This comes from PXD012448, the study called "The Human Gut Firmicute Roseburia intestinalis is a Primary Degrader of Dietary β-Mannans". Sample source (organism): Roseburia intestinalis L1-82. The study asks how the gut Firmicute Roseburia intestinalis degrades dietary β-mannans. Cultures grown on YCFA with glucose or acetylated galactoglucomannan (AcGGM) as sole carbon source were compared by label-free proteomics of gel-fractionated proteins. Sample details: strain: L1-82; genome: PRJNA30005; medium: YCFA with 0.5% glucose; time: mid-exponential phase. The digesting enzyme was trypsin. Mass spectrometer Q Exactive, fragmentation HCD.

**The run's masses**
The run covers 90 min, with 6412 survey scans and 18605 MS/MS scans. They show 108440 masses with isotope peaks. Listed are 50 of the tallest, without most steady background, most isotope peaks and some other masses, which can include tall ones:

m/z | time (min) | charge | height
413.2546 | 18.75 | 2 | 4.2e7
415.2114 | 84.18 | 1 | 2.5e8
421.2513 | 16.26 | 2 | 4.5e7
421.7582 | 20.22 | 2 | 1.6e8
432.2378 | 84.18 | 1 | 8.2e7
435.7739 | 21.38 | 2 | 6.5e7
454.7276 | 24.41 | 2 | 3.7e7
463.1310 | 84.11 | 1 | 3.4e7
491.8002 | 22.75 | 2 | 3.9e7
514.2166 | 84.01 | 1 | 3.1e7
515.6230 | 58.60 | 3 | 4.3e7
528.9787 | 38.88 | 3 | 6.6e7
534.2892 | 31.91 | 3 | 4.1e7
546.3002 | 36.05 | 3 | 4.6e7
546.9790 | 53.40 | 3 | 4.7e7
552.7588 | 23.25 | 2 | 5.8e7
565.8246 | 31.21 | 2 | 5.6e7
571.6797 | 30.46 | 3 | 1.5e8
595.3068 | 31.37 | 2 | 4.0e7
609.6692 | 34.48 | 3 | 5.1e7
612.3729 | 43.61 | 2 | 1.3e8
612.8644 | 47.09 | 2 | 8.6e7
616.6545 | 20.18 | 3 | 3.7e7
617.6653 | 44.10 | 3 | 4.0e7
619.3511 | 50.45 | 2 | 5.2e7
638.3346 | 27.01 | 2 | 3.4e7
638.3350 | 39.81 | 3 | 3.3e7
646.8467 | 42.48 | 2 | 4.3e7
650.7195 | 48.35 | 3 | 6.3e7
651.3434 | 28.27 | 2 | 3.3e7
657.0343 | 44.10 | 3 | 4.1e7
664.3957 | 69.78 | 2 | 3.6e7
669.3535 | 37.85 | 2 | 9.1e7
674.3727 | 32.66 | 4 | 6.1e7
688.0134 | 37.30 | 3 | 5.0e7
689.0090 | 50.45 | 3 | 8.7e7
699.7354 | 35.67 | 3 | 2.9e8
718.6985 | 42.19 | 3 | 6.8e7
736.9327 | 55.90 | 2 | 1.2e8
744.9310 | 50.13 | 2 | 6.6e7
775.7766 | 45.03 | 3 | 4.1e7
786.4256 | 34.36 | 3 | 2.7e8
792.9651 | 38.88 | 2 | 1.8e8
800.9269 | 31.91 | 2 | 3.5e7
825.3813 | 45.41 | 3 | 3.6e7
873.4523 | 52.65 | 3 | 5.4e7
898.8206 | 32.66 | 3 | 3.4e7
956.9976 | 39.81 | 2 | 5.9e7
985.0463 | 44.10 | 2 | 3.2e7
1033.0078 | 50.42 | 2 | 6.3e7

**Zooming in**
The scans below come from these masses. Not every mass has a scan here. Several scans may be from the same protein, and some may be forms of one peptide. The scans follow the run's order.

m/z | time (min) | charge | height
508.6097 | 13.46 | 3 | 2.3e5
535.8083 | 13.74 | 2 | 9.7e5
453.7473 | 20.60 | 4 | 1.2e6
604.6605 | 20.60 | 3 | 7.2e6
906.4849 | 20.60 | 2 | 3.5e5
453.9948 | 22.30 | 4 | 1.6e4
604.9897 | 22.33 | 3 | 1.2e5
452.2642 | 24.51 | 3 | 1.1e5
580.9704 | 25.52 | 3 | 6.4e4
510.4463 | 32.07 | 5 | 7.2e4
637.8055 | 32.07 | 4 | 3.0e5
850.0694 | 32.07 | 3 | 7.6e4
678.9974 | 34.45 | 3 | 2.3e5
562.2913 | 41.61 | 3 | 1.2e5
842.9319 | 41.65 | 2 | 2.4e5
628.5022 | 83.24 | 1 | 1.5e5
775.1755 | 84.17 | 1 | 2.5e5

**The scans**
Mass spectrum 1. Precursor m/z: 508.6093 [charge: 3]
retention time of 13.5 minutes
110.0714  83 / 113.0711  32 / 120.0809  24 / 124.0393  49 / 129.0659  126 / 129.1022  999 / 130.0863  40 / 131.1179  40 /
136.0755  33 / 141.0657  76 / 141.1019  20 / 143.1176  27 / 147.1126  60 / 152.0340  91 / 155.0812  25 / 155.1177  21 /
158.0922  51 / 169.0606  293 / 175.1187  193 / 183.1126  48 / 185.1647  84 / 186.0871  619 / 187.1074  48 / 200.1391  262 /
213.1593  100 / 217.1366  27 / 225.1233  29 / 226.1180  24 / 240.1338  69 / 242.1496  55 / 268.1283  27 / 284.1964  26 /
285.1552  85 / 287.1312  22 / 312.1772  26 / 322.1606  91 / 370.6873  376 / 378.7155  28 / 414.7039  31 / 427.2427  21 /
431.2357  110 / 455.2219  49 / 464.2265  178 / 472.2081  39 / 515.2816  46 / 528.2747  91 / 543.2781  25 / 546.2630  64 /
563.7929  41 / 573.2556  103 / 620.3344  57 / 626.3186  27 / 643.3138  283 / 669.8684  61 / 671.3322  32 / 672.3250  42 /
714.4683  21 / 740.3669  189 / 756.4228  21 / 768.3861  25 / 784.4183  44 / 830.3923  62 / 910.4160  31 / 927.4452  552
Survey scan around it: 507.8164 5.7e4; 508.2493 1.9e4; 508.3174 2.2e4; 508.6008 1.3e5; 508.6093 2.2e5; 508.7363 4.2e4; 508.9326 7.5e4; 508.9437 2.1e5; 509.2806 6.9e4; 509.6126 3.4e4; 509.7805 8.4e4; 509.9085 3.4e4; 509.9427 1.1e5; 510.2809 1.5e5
Ion assignments: 175.12 = y1 +R, 312.18 = y2 +H, 472.21 = y3 +C[Carbamidomethyl], 573.26 = y4 +T, 287.13 = y4^2, 672.33 = y5 +V, 830.39 = y7 +GT, 927.45 = y8 +P, 464.23 = y8^2, 528.27 = y9^2 +K, 563.79 = y10^2 +A, 620.33 = y11^2 +L, 669.87 = y12^2 +V, 186.09 = b2 +GQ, 285.16 = b3 +V, 910.42 = y8-NH3, 455.22 = y8-H2O^2, 169.06 = b2-NH3, 268.13 = b3-NH3, 158.09 = a2, 155.08 = internal PG, 185.16 = internal VL-CO, 200.14 = internal AK, 213.16 = internal VL, 284.20 = internal VLA, 110.07 = immonium H
Candidate peptides: {"GQVLAKPGTVTC[Carbamidomethyl]HR": "99%"}
From: Elongation factor Tu (tuf, C7GG86)

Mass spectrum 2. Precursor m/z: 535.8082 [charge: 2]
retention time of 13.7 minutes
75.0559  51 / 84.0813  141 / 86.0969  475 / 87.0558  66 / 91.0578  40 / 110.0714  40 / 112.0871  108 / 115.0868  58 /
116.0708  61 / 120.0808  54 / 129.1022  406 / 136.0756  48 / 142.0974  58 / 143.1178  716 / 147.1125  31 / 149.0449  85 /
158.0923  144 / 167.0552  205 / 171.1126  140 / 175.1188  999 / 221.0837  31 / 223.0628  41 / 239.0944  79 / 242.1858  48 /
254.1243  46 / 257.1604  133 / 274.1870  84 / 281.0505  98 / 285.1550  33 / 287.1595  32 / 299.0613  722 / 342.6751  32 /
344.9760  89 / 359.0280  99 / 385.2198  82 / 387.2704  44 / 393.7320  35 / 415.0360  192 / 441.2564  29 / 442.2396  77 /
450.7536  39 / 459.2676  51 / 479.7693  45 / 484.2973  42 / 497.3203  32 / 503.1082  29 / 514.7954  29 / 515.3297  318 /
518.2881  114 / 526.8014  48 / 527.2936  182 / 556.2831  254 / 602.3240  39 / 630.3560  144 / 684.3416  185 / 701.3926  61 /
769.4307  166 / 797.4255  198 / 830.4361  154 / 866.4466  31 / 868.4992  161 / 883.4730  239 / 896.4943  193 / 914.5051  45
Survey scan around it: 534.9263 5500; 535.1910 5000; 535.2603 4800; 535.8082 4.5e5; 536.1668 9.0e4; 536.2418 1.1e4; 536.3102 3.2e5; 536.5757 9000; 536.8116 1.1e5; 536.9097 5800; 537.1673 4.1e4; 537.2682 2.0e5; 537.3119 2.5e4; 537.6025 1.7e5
Ion assignments: 175.12 = y1 +R, 274.19 = y2 +V, 387.27 = y3 +I, 515.33 = y4 +Q, 630.36 = y5 +D, 393.73 = y6^2 +R, 450.75 = y7^2 +N, 171.11 = b2 +GI, 285.16 = b3 +N, 441.26 = b4 +R, 556.28 = b5 +D, 684.34 = b6 +Q, 342.68 = b6^2, 797.43 = b7 +I, 896.49 = b8 +V, 158.09 = y1-NH3, 497.32 = y4-H2O, 769.43 = y6-NH3, 385.22 = y6-NH3^2, 883.47 = y7-NH3, 442.24 = y7-NH3^2, 143.12 = a2, 257.16 = a3, 868.50 = a8, 526.80 = precursor-H2O^2, 527.29 = precursor-NH3^2, 86.10 = immonium L/I, 87.06 = immonium N, 112.09 = immonium R-NH3
Candidate peptides: {"GINRDQIVR": "99%"}
From: Elongation factor Tu (tuf, C7GG86)

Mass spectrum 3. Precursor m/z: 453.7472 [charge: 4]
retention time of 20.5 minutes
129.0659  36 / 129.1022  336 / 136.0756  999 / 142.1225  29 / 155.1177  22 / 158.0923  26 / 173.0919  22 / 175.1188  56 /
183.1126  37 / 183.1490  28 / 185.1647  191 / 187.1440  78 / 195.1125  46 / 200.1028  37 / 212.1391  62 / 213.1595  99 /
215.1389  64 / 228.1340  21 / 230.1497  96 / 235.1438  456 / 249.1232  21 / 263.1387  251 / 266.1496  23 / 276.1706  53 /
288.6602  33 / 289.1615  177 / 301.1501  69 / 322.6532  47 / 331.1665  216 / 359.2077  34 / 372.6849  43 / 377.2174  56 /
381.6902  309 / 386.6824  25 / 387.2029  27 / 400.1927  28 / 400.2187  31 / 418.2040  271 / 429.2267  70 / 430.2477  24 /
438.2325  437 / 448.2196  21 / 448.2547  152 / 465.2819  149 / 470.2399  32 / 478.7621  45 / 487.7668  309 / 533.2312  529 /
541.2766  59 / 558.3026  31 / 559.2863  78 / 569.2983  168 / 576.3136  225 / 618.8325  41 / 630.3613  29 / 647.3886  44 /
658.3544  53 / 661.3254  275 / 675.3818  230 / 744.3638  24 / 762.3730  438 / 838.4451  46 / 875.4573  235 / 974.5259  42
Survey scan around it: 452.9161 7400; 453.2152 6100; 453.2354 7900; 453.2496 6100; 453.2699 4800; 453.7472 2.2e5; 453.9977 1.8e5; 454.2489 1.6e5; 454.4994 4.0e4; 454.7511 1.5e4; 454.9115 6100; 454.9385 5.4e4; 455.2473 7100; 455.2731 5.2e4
Ion assignments: 175.12 = y1 +R, 289.16 = y3 +GG, 418.20 = y4 +E, 533.23 = y5 +D, 661.33 = y6 +K, 331.17 = y6^2, 762.37 = y7 +T, 381.69 = y7^2, 875.46 = y8 +L, 438.23 = y8^2, 974.53 = y9 +V, 487.77 = y9^2, 569.30 = y10^2 +Y, 618.83 = y11^2 +V, 276.17 = b2 +KF, 377.22 = b3 +T, 448.25 = b4 +A, 576.31 = b5 +Q, 288.66 = b5^2, 675.38 = b6 +V, 838.45 = b7 +Y, 158.09 = y1-NH3, 400.19 = y4-H2O, 322.65 = y6-NH3^2, 744.36 = y7-H2O, 372.68 = y7-H2O^2, 429.23 = y8-H2O^2, 478.76 = y9-H2O^2, 359.21 = b3-H2O, 430.25 = b4-H2O, 558.30 = b5-H2O, 559.29 = b5-NH3, 658.35 = b6-NH3, 647.39 = a6, 173.09 = internal TA, 185.16 = internal VL-CO, 187.14 = internal LT-CO, 200.10 = internal AQ, 212.14 = internal TK-H2O, 213.16 = internal VL, 215.14 = internal LT, 228.13 = internal QV, 230.15 = internal TK, 235.14 = internal VY-CO, 249.12 = internal FT, 263.14 = internal VY, 301.15 = internal TAQ, 400.22 = internal TAQV, 448.22 = internal FTAQ, 136.08 = immonium Y
Candidate peptides: {"KFTAQVYVLTKDEGGR": "99%"}
From: Elongation factor Tu (tuf, C7GG86)

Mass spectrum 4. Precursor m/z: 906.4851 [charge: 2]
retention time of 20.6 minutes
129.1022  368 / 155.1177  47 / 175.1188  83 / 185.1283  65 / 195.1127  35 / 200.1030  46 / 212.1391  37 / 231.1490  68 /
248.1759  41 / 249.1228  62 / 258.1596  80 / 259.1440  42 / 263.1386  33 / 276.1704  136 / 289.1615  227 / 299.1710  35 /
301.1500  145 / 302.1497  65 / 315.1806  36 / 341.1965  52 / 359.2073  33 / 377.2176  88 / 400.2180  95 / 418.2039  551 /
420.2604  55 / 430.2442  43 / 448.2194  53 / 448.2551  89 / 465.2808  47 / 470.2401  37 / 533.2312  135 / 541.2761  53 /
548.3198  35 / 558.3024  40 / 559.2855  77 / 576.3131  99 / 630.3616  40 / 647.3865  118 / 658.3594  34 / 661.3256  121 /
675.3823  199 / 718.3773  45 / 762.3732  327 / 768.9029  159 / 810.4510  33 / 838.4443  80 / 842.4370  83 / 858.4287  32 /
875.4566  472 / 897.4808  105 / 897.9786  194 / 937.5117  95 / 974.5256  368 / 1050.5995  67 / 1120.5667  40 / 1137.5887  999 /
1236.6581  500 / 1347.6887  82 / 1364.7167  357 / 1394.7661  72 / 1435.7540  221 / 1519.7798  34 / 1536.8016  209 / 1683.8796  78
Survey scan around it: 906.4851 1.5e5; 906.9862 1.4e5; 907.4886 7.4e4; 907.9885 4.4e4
The same neutral mass as scan 3, in a different charge state and at about the same time. The peaks in common include scan 3's y1, y3, y4, y5, y6, y7, y8 and y9.
Ion assignments: 175.12 = y1 +R, 289.16 = y3 +GG, 418.20 = y4 +E, 533.23 = y5 +D, 661.33 = y6 +K, 762.37 = y7 +T, 875.46 = y8 +L, 974.53 = y9 +V, 1137.59 = y10 +Y, 1236.66 = y11 +V, 1364.72 = y12 +Q, 1435.75 = y13 +A, 718.38 = y13^2, 1536.80 = y14 +T, 768.90 = y14^2, 1683.88 = y15 +F, 842.44 = y15^2, 276.17 = b2 +KF, 377.22 = b3 +T, 448.26 = b4 +A, 576.31 = b5 +Q, 675.38 = b6 +V, 838.44 = b7 +Y, 937.51 = b8 +V, 1050.60 = b9 +L, 1394.77 = b12 +TKD, 858.43 = y8-NH3, 1120.57 = y10-NH3, 1347.69 = y12-NH3, 1519.78 = y14-NH3, 258.16 = b2-H2O, 259.14 = b2-NH3, 359.21 = b3-H2O, 430.24 = b4-H2O, 558.30 = b5-H2O, 559.29 = b5-NH3, 658.36 = b6-NH3, 248.18 = a2, 420.26 = a4, 548.32 = a5, 647.39 = a6, 810.45 = a7, 897.48 = precursor-H2O^2, 897.98 = precursor-NH3^2, 200.10 = internal AQ, 249.12 = internal FT, 263.14 = internal VY, 299.17 = internal AQV, 301.15 = internal TAQ, 400.22 = internal TAQV, 448.22 = internal FTAQ
Candidate peptides: {"KFTAQVYVLTKDEGGR": "99%"}
From: Elongation factor Tu (tuf, C7GG86)

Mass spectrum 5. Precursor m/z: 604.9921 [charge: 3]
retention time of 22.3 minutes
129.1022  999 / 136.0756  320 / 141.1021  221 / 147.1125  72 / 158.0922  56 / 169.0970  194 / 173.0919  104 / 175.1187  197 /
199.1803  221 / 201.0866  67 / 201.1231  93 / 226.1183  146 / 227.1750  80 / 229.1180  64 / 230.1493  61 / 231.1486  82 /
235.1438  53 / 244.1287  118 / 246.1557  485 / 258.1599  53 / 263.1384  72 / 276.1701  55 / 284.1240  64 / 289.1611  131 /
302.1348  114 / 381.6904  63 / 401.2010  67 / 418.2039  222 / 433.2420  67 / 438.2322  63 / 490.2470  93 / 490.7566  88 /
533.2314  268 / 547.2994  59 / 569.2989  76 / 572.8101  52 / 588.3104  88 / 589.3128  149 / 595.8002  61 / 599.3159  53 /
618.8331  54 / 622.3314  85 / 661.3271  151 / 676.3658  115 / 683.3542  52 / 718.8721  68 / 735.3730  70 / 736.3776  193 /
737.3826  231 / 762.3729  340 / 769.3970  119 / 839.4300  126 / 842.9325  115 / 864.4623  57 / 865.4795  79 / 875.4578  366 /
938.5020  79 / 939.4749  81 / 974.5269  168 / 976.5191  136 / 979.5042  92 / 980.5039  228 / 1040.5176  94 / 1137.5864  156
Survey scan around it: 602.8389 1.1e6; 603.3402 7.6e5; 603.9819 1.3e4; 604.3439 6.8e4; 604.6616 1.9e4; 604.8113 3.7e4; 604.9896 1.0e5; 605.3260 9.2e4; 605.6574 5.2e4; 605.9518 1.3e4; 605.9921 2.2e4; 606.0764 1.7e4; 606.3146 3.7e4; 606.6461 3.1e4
Compared with scan 3, the neutral mass is about 0.99 Da heavier. Recurring here: scan 3's y6, y7, y7^2, y8, y8^2, y9, y10^2 and y11^2. Moved by the same mass: scan 3's b6 to 676.37, b7 to 839.43.
Ion assignments: 175.12 = y1 +R, 289.16 = y3 +GG, 418.20 = y4 +E, 533.23 = y5 +D, 661.33 = y6 +K, 762.37 = y7 +T, 381.69 = y7^2, 875.46 = y8 +L, 438.23 = y8^2, 974.53 = y9 +V, 1137.59 = y10 +Y, 569.30 = y10^2, 618.83 = y11^2 +V, 683.35 = y12^2 +Q[Deamidated], 718.87 = y13^2 +A, 769.40 = y14^2 +T, 842.93 = y15^2 +F, 276.17 = b2 +KF, 676.37 = b6, 839.43 = b7 +Y, 938.50 = b8 +V, 158.09 = y1-NH3, 258.16 = b2-H2O, 599.32 = precursor-NH3^3, 284.12 = internal TAQ[Deamidated]-H2O, 302.13 = internal TAQ[Deamidated], 401.20 = internal TAQ[Deamidated]V, 136.08 = immonium Y
Candidate peptides: {"KFTAQ[Deamidated]VYVLTKDEGGR": "99%"}
From: Elongation factor Tu (tuf, C7GG86)

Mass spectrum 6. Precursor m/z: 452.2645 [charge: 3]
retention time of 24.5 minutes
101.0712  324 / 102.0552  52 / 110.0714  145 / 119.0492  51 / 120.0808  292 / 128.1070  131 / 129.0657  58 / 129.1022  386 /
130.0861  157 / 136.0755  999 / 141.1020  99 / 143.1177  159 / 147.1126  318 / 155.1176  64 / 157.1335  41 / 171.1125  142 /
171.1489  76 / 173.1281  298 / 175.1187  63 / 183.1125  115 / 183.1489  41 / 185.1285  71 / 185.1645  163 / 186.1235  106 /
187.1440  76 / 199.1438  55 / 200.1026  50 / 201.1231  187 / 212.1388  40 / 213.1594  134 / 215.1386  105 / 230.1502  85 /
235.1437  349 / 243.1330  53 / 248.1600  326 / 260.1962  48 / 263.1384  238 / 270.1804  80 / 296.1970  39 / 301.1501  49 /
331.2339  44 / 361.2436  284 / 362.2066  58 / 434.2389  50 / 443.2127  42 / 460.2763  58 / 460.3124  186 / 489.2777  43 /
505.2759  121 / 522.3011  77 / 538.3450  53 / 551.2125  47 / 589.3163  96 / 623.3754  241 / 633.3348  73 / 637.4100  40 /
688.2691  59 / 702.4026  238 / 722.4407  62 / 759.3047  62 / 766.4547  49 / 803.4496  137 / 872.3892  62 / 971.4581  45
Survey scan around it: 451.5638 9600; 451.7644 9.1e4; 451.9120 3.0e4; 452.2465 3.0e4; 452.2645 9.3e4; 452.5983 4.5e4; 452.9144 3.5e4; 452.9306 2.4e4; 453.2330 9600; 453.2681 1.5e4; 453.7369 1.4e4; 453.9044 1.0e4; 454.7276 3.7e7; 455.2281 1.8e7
Ion assignments: 147.11 = y1 +K, 248.16 = y2 +T, 361.24 = y3 +L, 460.31 = y4 +V, 623.38 = y5 +Y, 722.44 = y6 +V, 186.12 = b1 +[Carbamidomethyl]-K, 434.24 = b3 +FT, 505.28 = b4 +A, 633.33 = b5 +Q, 129.10 = y1-H2O, 130.09 = y1-NH3, 230.15 = y2-H2O, 301.15 = internal TAQ, 362.21 = internal VYV, 101.07 = immonium Q, 120.08 = immonium F, 136.08 = immonium Y
Candidate peptides: {"[Carbamidomethyl]-KFTAQVYVLTK": "60%", "K[Carbamidomethyl]FTAQVYVLTK": "30%"}
From: Elongation factor Tu (tuf, C7GG86)

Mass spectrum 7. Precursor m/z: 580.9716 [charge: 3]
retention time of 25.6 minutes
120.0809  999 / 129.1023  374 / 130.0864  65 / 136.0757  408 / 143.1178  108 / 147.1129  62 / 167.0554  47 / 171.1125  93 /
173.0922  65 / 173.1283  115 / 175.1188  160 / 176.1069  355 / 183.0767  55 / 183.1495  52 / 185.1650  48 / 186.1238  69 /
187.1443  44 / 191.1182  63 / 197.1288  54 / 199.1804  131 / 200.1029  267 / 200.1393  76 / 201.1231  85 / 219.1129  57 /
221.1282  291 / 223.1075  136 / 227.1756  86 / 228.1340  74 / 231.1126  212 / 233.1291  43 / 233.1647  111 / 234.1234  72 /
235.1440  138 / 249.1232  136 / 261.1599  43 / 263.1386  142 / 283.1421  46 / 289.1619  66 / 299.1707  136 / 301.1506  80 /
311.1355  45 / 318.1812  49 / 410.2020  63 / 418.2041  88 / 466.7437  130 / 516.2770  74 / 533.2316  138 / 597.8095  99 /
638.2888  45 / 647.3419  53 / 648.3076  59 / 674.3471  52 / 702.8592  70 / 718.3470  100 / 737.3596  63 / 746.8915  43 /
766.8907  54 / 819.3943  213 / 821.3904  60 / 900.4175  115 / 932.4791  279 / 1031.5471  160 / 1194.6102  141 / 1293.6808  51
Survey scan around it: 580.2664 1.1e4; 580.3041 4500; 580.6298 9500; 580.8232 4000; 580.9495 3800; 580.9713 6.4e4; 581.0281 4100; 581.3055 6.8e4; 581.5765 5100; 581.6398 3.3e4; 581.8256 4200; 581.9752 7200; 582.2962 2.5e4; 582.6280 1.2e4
Compared with scan 4, the neutral mass is about 71.06 Da lighter. Recurring here: scan 4's y1, y3, y4 and y5. Moved by the same mass: scan 4's y12 to 1293.68 (y11 here).
Ion assignments: 175.12 = y1 +R, 289.16 = y3 +GG, 418.20 = y4 +E, 533.23 = y5 +D, 718.35 = y6 +K[Carbamidomethyl], 819.39 = y7 +T, 410.20 = y7^2, 932.48 = y8 +L, 466.74 = y8^2, 1031.55 = y9 +V, 516.28 = y9^2, 1194.61 = y10 +Y, 597.81 = y10^2, 1293.68 = y11 +V, 647.34 = y11^2, 746.89 = y13^2 +AQ, 249.12 = b2 +FT, 702.86 = y12-NH3^2, 231.11 = b2-H2O, 221.13 = a2, 173.09 = internal TA, 200.10 = internal AQ, 200.14 = internal QV-CO, 228.13 = internal QV, 235.14 = internal VY-CO, 263.14 = internal VY, 299.17 = internal AQV, 301.15 = internal K[Carbamidomethyl]D, 120.08 = immonium F, 136.08 = immonium Y
Candidate peptides: {"FTAQVYVLTK[Carbamidomethyl]DEGGR": "75%"}
From: Elongation factor Tu (tuf, C7GG86), if the peptide is right

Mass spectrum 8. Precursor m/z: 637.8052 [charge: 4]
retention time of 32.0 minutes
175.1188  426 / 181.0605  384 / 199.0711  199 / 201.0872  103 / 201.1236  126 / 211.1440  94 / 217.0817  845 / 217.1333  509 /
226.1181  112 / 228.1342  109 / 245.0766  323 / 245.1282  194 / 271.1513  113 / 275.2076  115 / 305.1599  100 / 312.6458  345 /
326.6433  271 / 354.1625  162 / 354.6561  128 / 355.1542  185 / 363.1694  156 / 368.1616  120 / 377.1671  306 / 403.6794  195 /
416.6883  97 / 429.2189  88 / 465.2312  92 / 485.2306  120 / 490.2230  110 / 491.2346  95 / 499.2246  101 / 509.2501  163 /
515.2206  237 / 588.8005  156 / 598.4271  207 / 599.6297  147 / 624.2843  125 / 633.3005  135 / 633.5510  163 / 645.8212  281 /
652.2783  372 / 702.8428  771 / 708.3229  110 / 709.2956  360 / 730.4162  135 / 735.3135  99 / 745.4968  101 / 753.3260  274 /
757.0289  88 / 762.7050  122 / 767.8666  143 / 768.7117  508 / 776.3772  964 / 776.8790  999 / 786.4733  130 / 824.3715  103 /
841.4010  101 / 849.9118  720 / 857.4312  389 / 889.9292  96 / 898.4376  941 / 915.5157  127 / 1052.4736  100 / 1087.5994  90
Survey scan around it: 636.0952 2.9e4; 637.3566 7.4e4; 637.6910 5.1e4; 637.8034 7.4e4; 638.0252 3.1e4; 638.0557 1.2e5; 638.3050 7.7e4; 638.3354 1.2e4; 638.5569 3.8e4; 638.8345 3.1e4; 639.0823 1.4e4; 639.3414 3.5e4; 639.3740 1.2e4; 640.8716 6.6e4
Ion assignments: 175.12 = y1 +R, 857.43 = y6, 429.22 = y6^2, 588.80 = y8^2 +YR, 645.82 = y9^2 +N, 702.84 = y10^2 +N, 776.38 = y11^2 +F, 849.91 = y12^2 +F, 898.44 = y13^2 +P, 768.71 = y18^3, 245.08 = b2 +DE, 515.22 = b5 +GGR, 652.28 = b6 +H, 326.64 = b6^2, 753.33 = b7 +T, 377.17 = b7^2, 499.22 = b9^2 +PF, 305.16 = y2-NH3, 767.87 = y11-NH3^2, 841.40 = y12-NH3^2, 889.93 = y13-NH3^2, 735.31 = b7-H2O, 368.16 = b7-H2O^2, 416.69 = b8-H2O^2, 490.22 = b9-H2O^2, 217.08 = a2, 624.28 = a6, 633.30 = precursor-H2O^4, 633.55 = precursor-NH3^4, 217.13 = internal PF-CO, 226.12 = internal PQ, 245.13 = internal PF, 271.15 = internal GGR, 776.88 = y11^2 iso1
Candidate peptides: {"DEGGRHTPFFNNYRPQFYFR": "99%"}
From: Elongation factor Tu (tuf, C7GG86)

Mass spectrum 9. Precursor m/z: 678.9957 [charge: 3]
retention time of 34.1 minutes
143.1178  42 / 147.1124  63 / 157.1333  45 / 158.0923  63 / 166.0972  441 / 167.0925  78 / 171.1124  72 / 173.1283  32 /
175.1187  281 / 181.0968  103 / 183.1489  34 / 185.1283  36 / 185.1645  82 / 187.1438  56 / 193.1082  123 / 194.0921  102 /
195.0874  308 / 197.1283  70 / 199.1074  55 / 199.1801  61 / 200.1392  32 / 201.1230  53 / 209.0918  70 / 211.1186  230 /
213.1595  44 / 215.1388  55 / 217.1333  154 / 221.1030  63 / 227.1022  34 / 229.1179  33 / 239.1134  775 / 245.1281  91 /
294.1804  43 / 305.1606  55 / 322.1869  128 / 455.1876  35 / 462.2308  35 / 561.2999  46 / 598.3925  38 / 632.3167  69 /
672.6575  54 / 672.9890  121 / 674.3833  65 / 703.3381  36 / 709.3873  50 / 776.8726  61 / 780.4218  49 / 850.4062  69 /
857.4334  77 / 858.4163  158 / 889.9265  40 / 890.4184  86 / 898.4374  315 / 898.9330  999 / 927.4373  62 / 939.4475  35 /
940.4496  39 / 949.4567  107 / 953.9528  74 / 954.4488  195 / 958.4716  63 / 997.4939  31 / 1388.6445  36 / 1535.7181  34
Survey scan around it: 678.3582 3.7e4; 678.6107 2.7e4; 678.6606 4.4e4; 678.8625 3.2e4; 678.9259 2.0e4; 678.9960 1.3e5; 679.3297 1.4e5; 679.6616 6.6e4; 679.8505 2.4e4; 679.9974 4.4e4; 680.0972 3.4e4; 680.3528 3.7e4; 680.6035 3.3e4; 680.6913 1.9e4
Ion assignments: 175.12 = y1 +R, 322.19 = y2 +F, 632.32 = y4 +FY, 858.42 = y6 +PQ[Deamidated], 703.34 = y10^2, 776.87 = y11^2 +F, 850.41 = y12^2 +F, 898.93 = y13^2 +P, 949.46 = y14^2 +T, 239.11 = b2 +HT, 158.09 = y1-NH3, 305.16 = y2-NH3, 997.49 = y7-NH3, 1388.64 = y10-NH3, 1535.72 = y11-NH3, 890.42 = y13-NH3^2, 940.45 = y14-H2O^2, 221.10 = b2-H2O, 211.12 = a2, 672.99 = precursor-H2O^3, 171.11 = internal TP-CO, 181.10 = internal TP-H2O, 199.11 = internal TP, 217.13 = internal PF-CO, 227.10 = internal PQ[Deamidated], 245.13 = internal PF
Candidate peptides: {"HTPFFNNYRPQ[Deamidated]FYFR": "90%"}
From: Elongation factor Tu (tuf, C7GG86)

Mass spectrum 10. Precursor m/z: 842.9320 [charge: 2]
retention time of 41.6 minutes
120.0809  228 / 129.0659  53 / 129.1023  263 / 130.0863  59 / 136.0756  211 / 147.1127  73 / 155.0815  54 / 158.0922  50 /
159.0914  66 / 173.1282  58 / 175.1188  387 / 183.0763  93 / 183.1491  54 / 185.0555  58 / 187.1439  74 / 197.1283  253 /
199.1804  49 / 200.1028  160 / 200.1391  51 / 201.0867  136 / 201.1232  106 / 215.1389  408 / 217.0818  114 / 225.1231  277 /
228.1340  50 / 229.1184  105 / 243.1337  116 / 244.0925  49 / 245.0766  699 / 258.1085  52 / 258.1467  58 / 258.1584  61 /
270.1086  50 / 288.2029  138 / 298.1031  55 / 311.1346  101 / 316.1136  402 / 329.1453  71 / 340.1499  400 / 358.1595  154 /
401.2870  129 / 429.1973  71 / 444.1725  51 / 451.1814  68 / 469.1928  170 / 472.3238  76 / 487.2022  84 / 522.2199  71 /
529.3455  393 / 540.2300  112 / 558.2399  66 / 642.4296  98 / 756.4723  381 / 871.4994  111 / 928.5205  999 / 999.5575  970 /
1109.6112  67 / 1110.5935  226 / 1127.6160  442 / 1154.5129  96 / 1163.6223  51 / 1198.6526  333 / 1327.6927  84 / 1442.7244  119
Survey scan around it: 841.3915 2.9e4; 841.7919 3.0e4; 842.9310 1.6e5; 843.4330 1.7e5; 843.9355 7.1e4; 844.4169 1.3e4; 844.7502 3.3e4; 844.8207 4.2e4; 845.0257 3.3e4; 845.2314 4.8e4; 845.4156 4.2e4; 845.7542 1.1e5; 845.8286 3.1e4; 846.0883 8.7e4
Ion assignments: 175.12 = y1 +R, 288.20 = y2 +L, 401.29 = y3 +L, 472.32 = y4 +A, 529.35 = y5 +G, 642.43 = y6 +I, 756.47 = y7 +N, 871.50 = y8 +D, 928.52 = y9 +G, 999.56 = y10 +A, 1127.62 = y11 +Q, 1198.65 = y12 +A, 1327.69 = y13 +E, 1442.72 = y14 +D, 243.13 = b2 +Q[Deamidated]L, 358.16 = b3 +D, 487.20 = b4 +E, 558.24 = b5 +A, 158.09 = y1-NH3, 1109.61 = y11-H2O, 1110.59 = y11-NH3, 225.12 = b2-H2O, 340.15 = b3-H2O, 469.19 = b4-H2O, 540.23 = b5-H2O, 215.14 = a2, 129.07 = internal AG, 183.08 = internal EA-H2O, 200.10 = internal AQ, 200.14 = internal NI-CO, 201.09 = internal EA, 201.12 = internal LD-CO, 217.08 = internal DE-CO, 228.13 = internal NI, 229.12 = internal LD, 244.09 = internal AGD, 245.08 = internal DE, 298.10 = internal DEA-H2O, 311.13 = internal EAQ-H2O, 316.11 = internal DEA, 329.15 = internal EAQ, 429.20 = internal LDEA, 444.17 = internal DEAQ
Candidate peptides: {"Q[Deamidated]LDEAQAGDNIGALLR": "99%"}
From: Elongation factor Tu (tuf, C7GG86)

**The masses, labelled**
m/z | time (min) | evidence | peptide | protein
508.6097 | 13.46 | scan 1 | GQVLAKPGTVTC[Carbamidomethyl]HR | tuf
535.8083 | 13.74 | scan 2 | GINRDQIVR | tuf
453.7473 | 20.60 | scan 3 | KFTAQVYVLTKDEGGR | tuf
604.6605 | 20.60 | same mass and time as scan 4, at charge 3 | KFTAQVYVLTKDEGGR | tuf
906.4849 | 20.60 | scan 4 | KFTAQVYVLTKDEGGR | tuf
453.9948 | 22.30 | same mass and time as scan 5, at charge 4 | KFTAQ[Deamidated]VYVLTKDEGGR | tuf
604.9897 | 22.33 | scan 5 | KFTAQ[Deamidated]VYVLTKDEGGR | tuf
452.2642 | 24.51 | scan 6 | [Carbamidomethyl]-KFTAQVYVLTK (site uncertain) | tuf
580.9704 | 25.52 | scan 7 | FTAQVYVLTK[Carbamidomethyl]DEGGR (uncertain) | tuf, if the peptide is right
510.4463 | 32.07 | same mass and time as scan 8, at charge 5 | DEGGRHTPFFNNYRPQFYFR | tuf
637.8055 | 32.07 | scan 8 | DEGGRHTPFFNNYRPQFYFR | tuf
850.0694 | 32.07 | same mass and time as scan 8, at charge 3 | DEGGRHTPFFNNYRPQFYFR | tuf
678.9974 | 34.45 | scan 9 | HTPFFNNYRPQ[Deamidated]FYFR | tuf
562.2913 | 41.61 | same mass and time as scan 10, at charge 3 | Q[Deamidated]LDEAQAGDNIGALLR | tuf
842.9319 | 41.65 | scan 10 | Q[Deamidated]LDEAQAGDNIGALLR | tuf
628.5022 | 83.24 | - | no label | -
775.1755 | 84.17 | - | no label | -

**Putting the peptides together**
- Scans 1, 2, 3, 4, 5, 6, 8, 9 and 10: 7 peptides of Elongation factor Tu (tuf, C7GG86). These scans cover residues 266-335 of its 395 residues. Scan 7 may belong here too.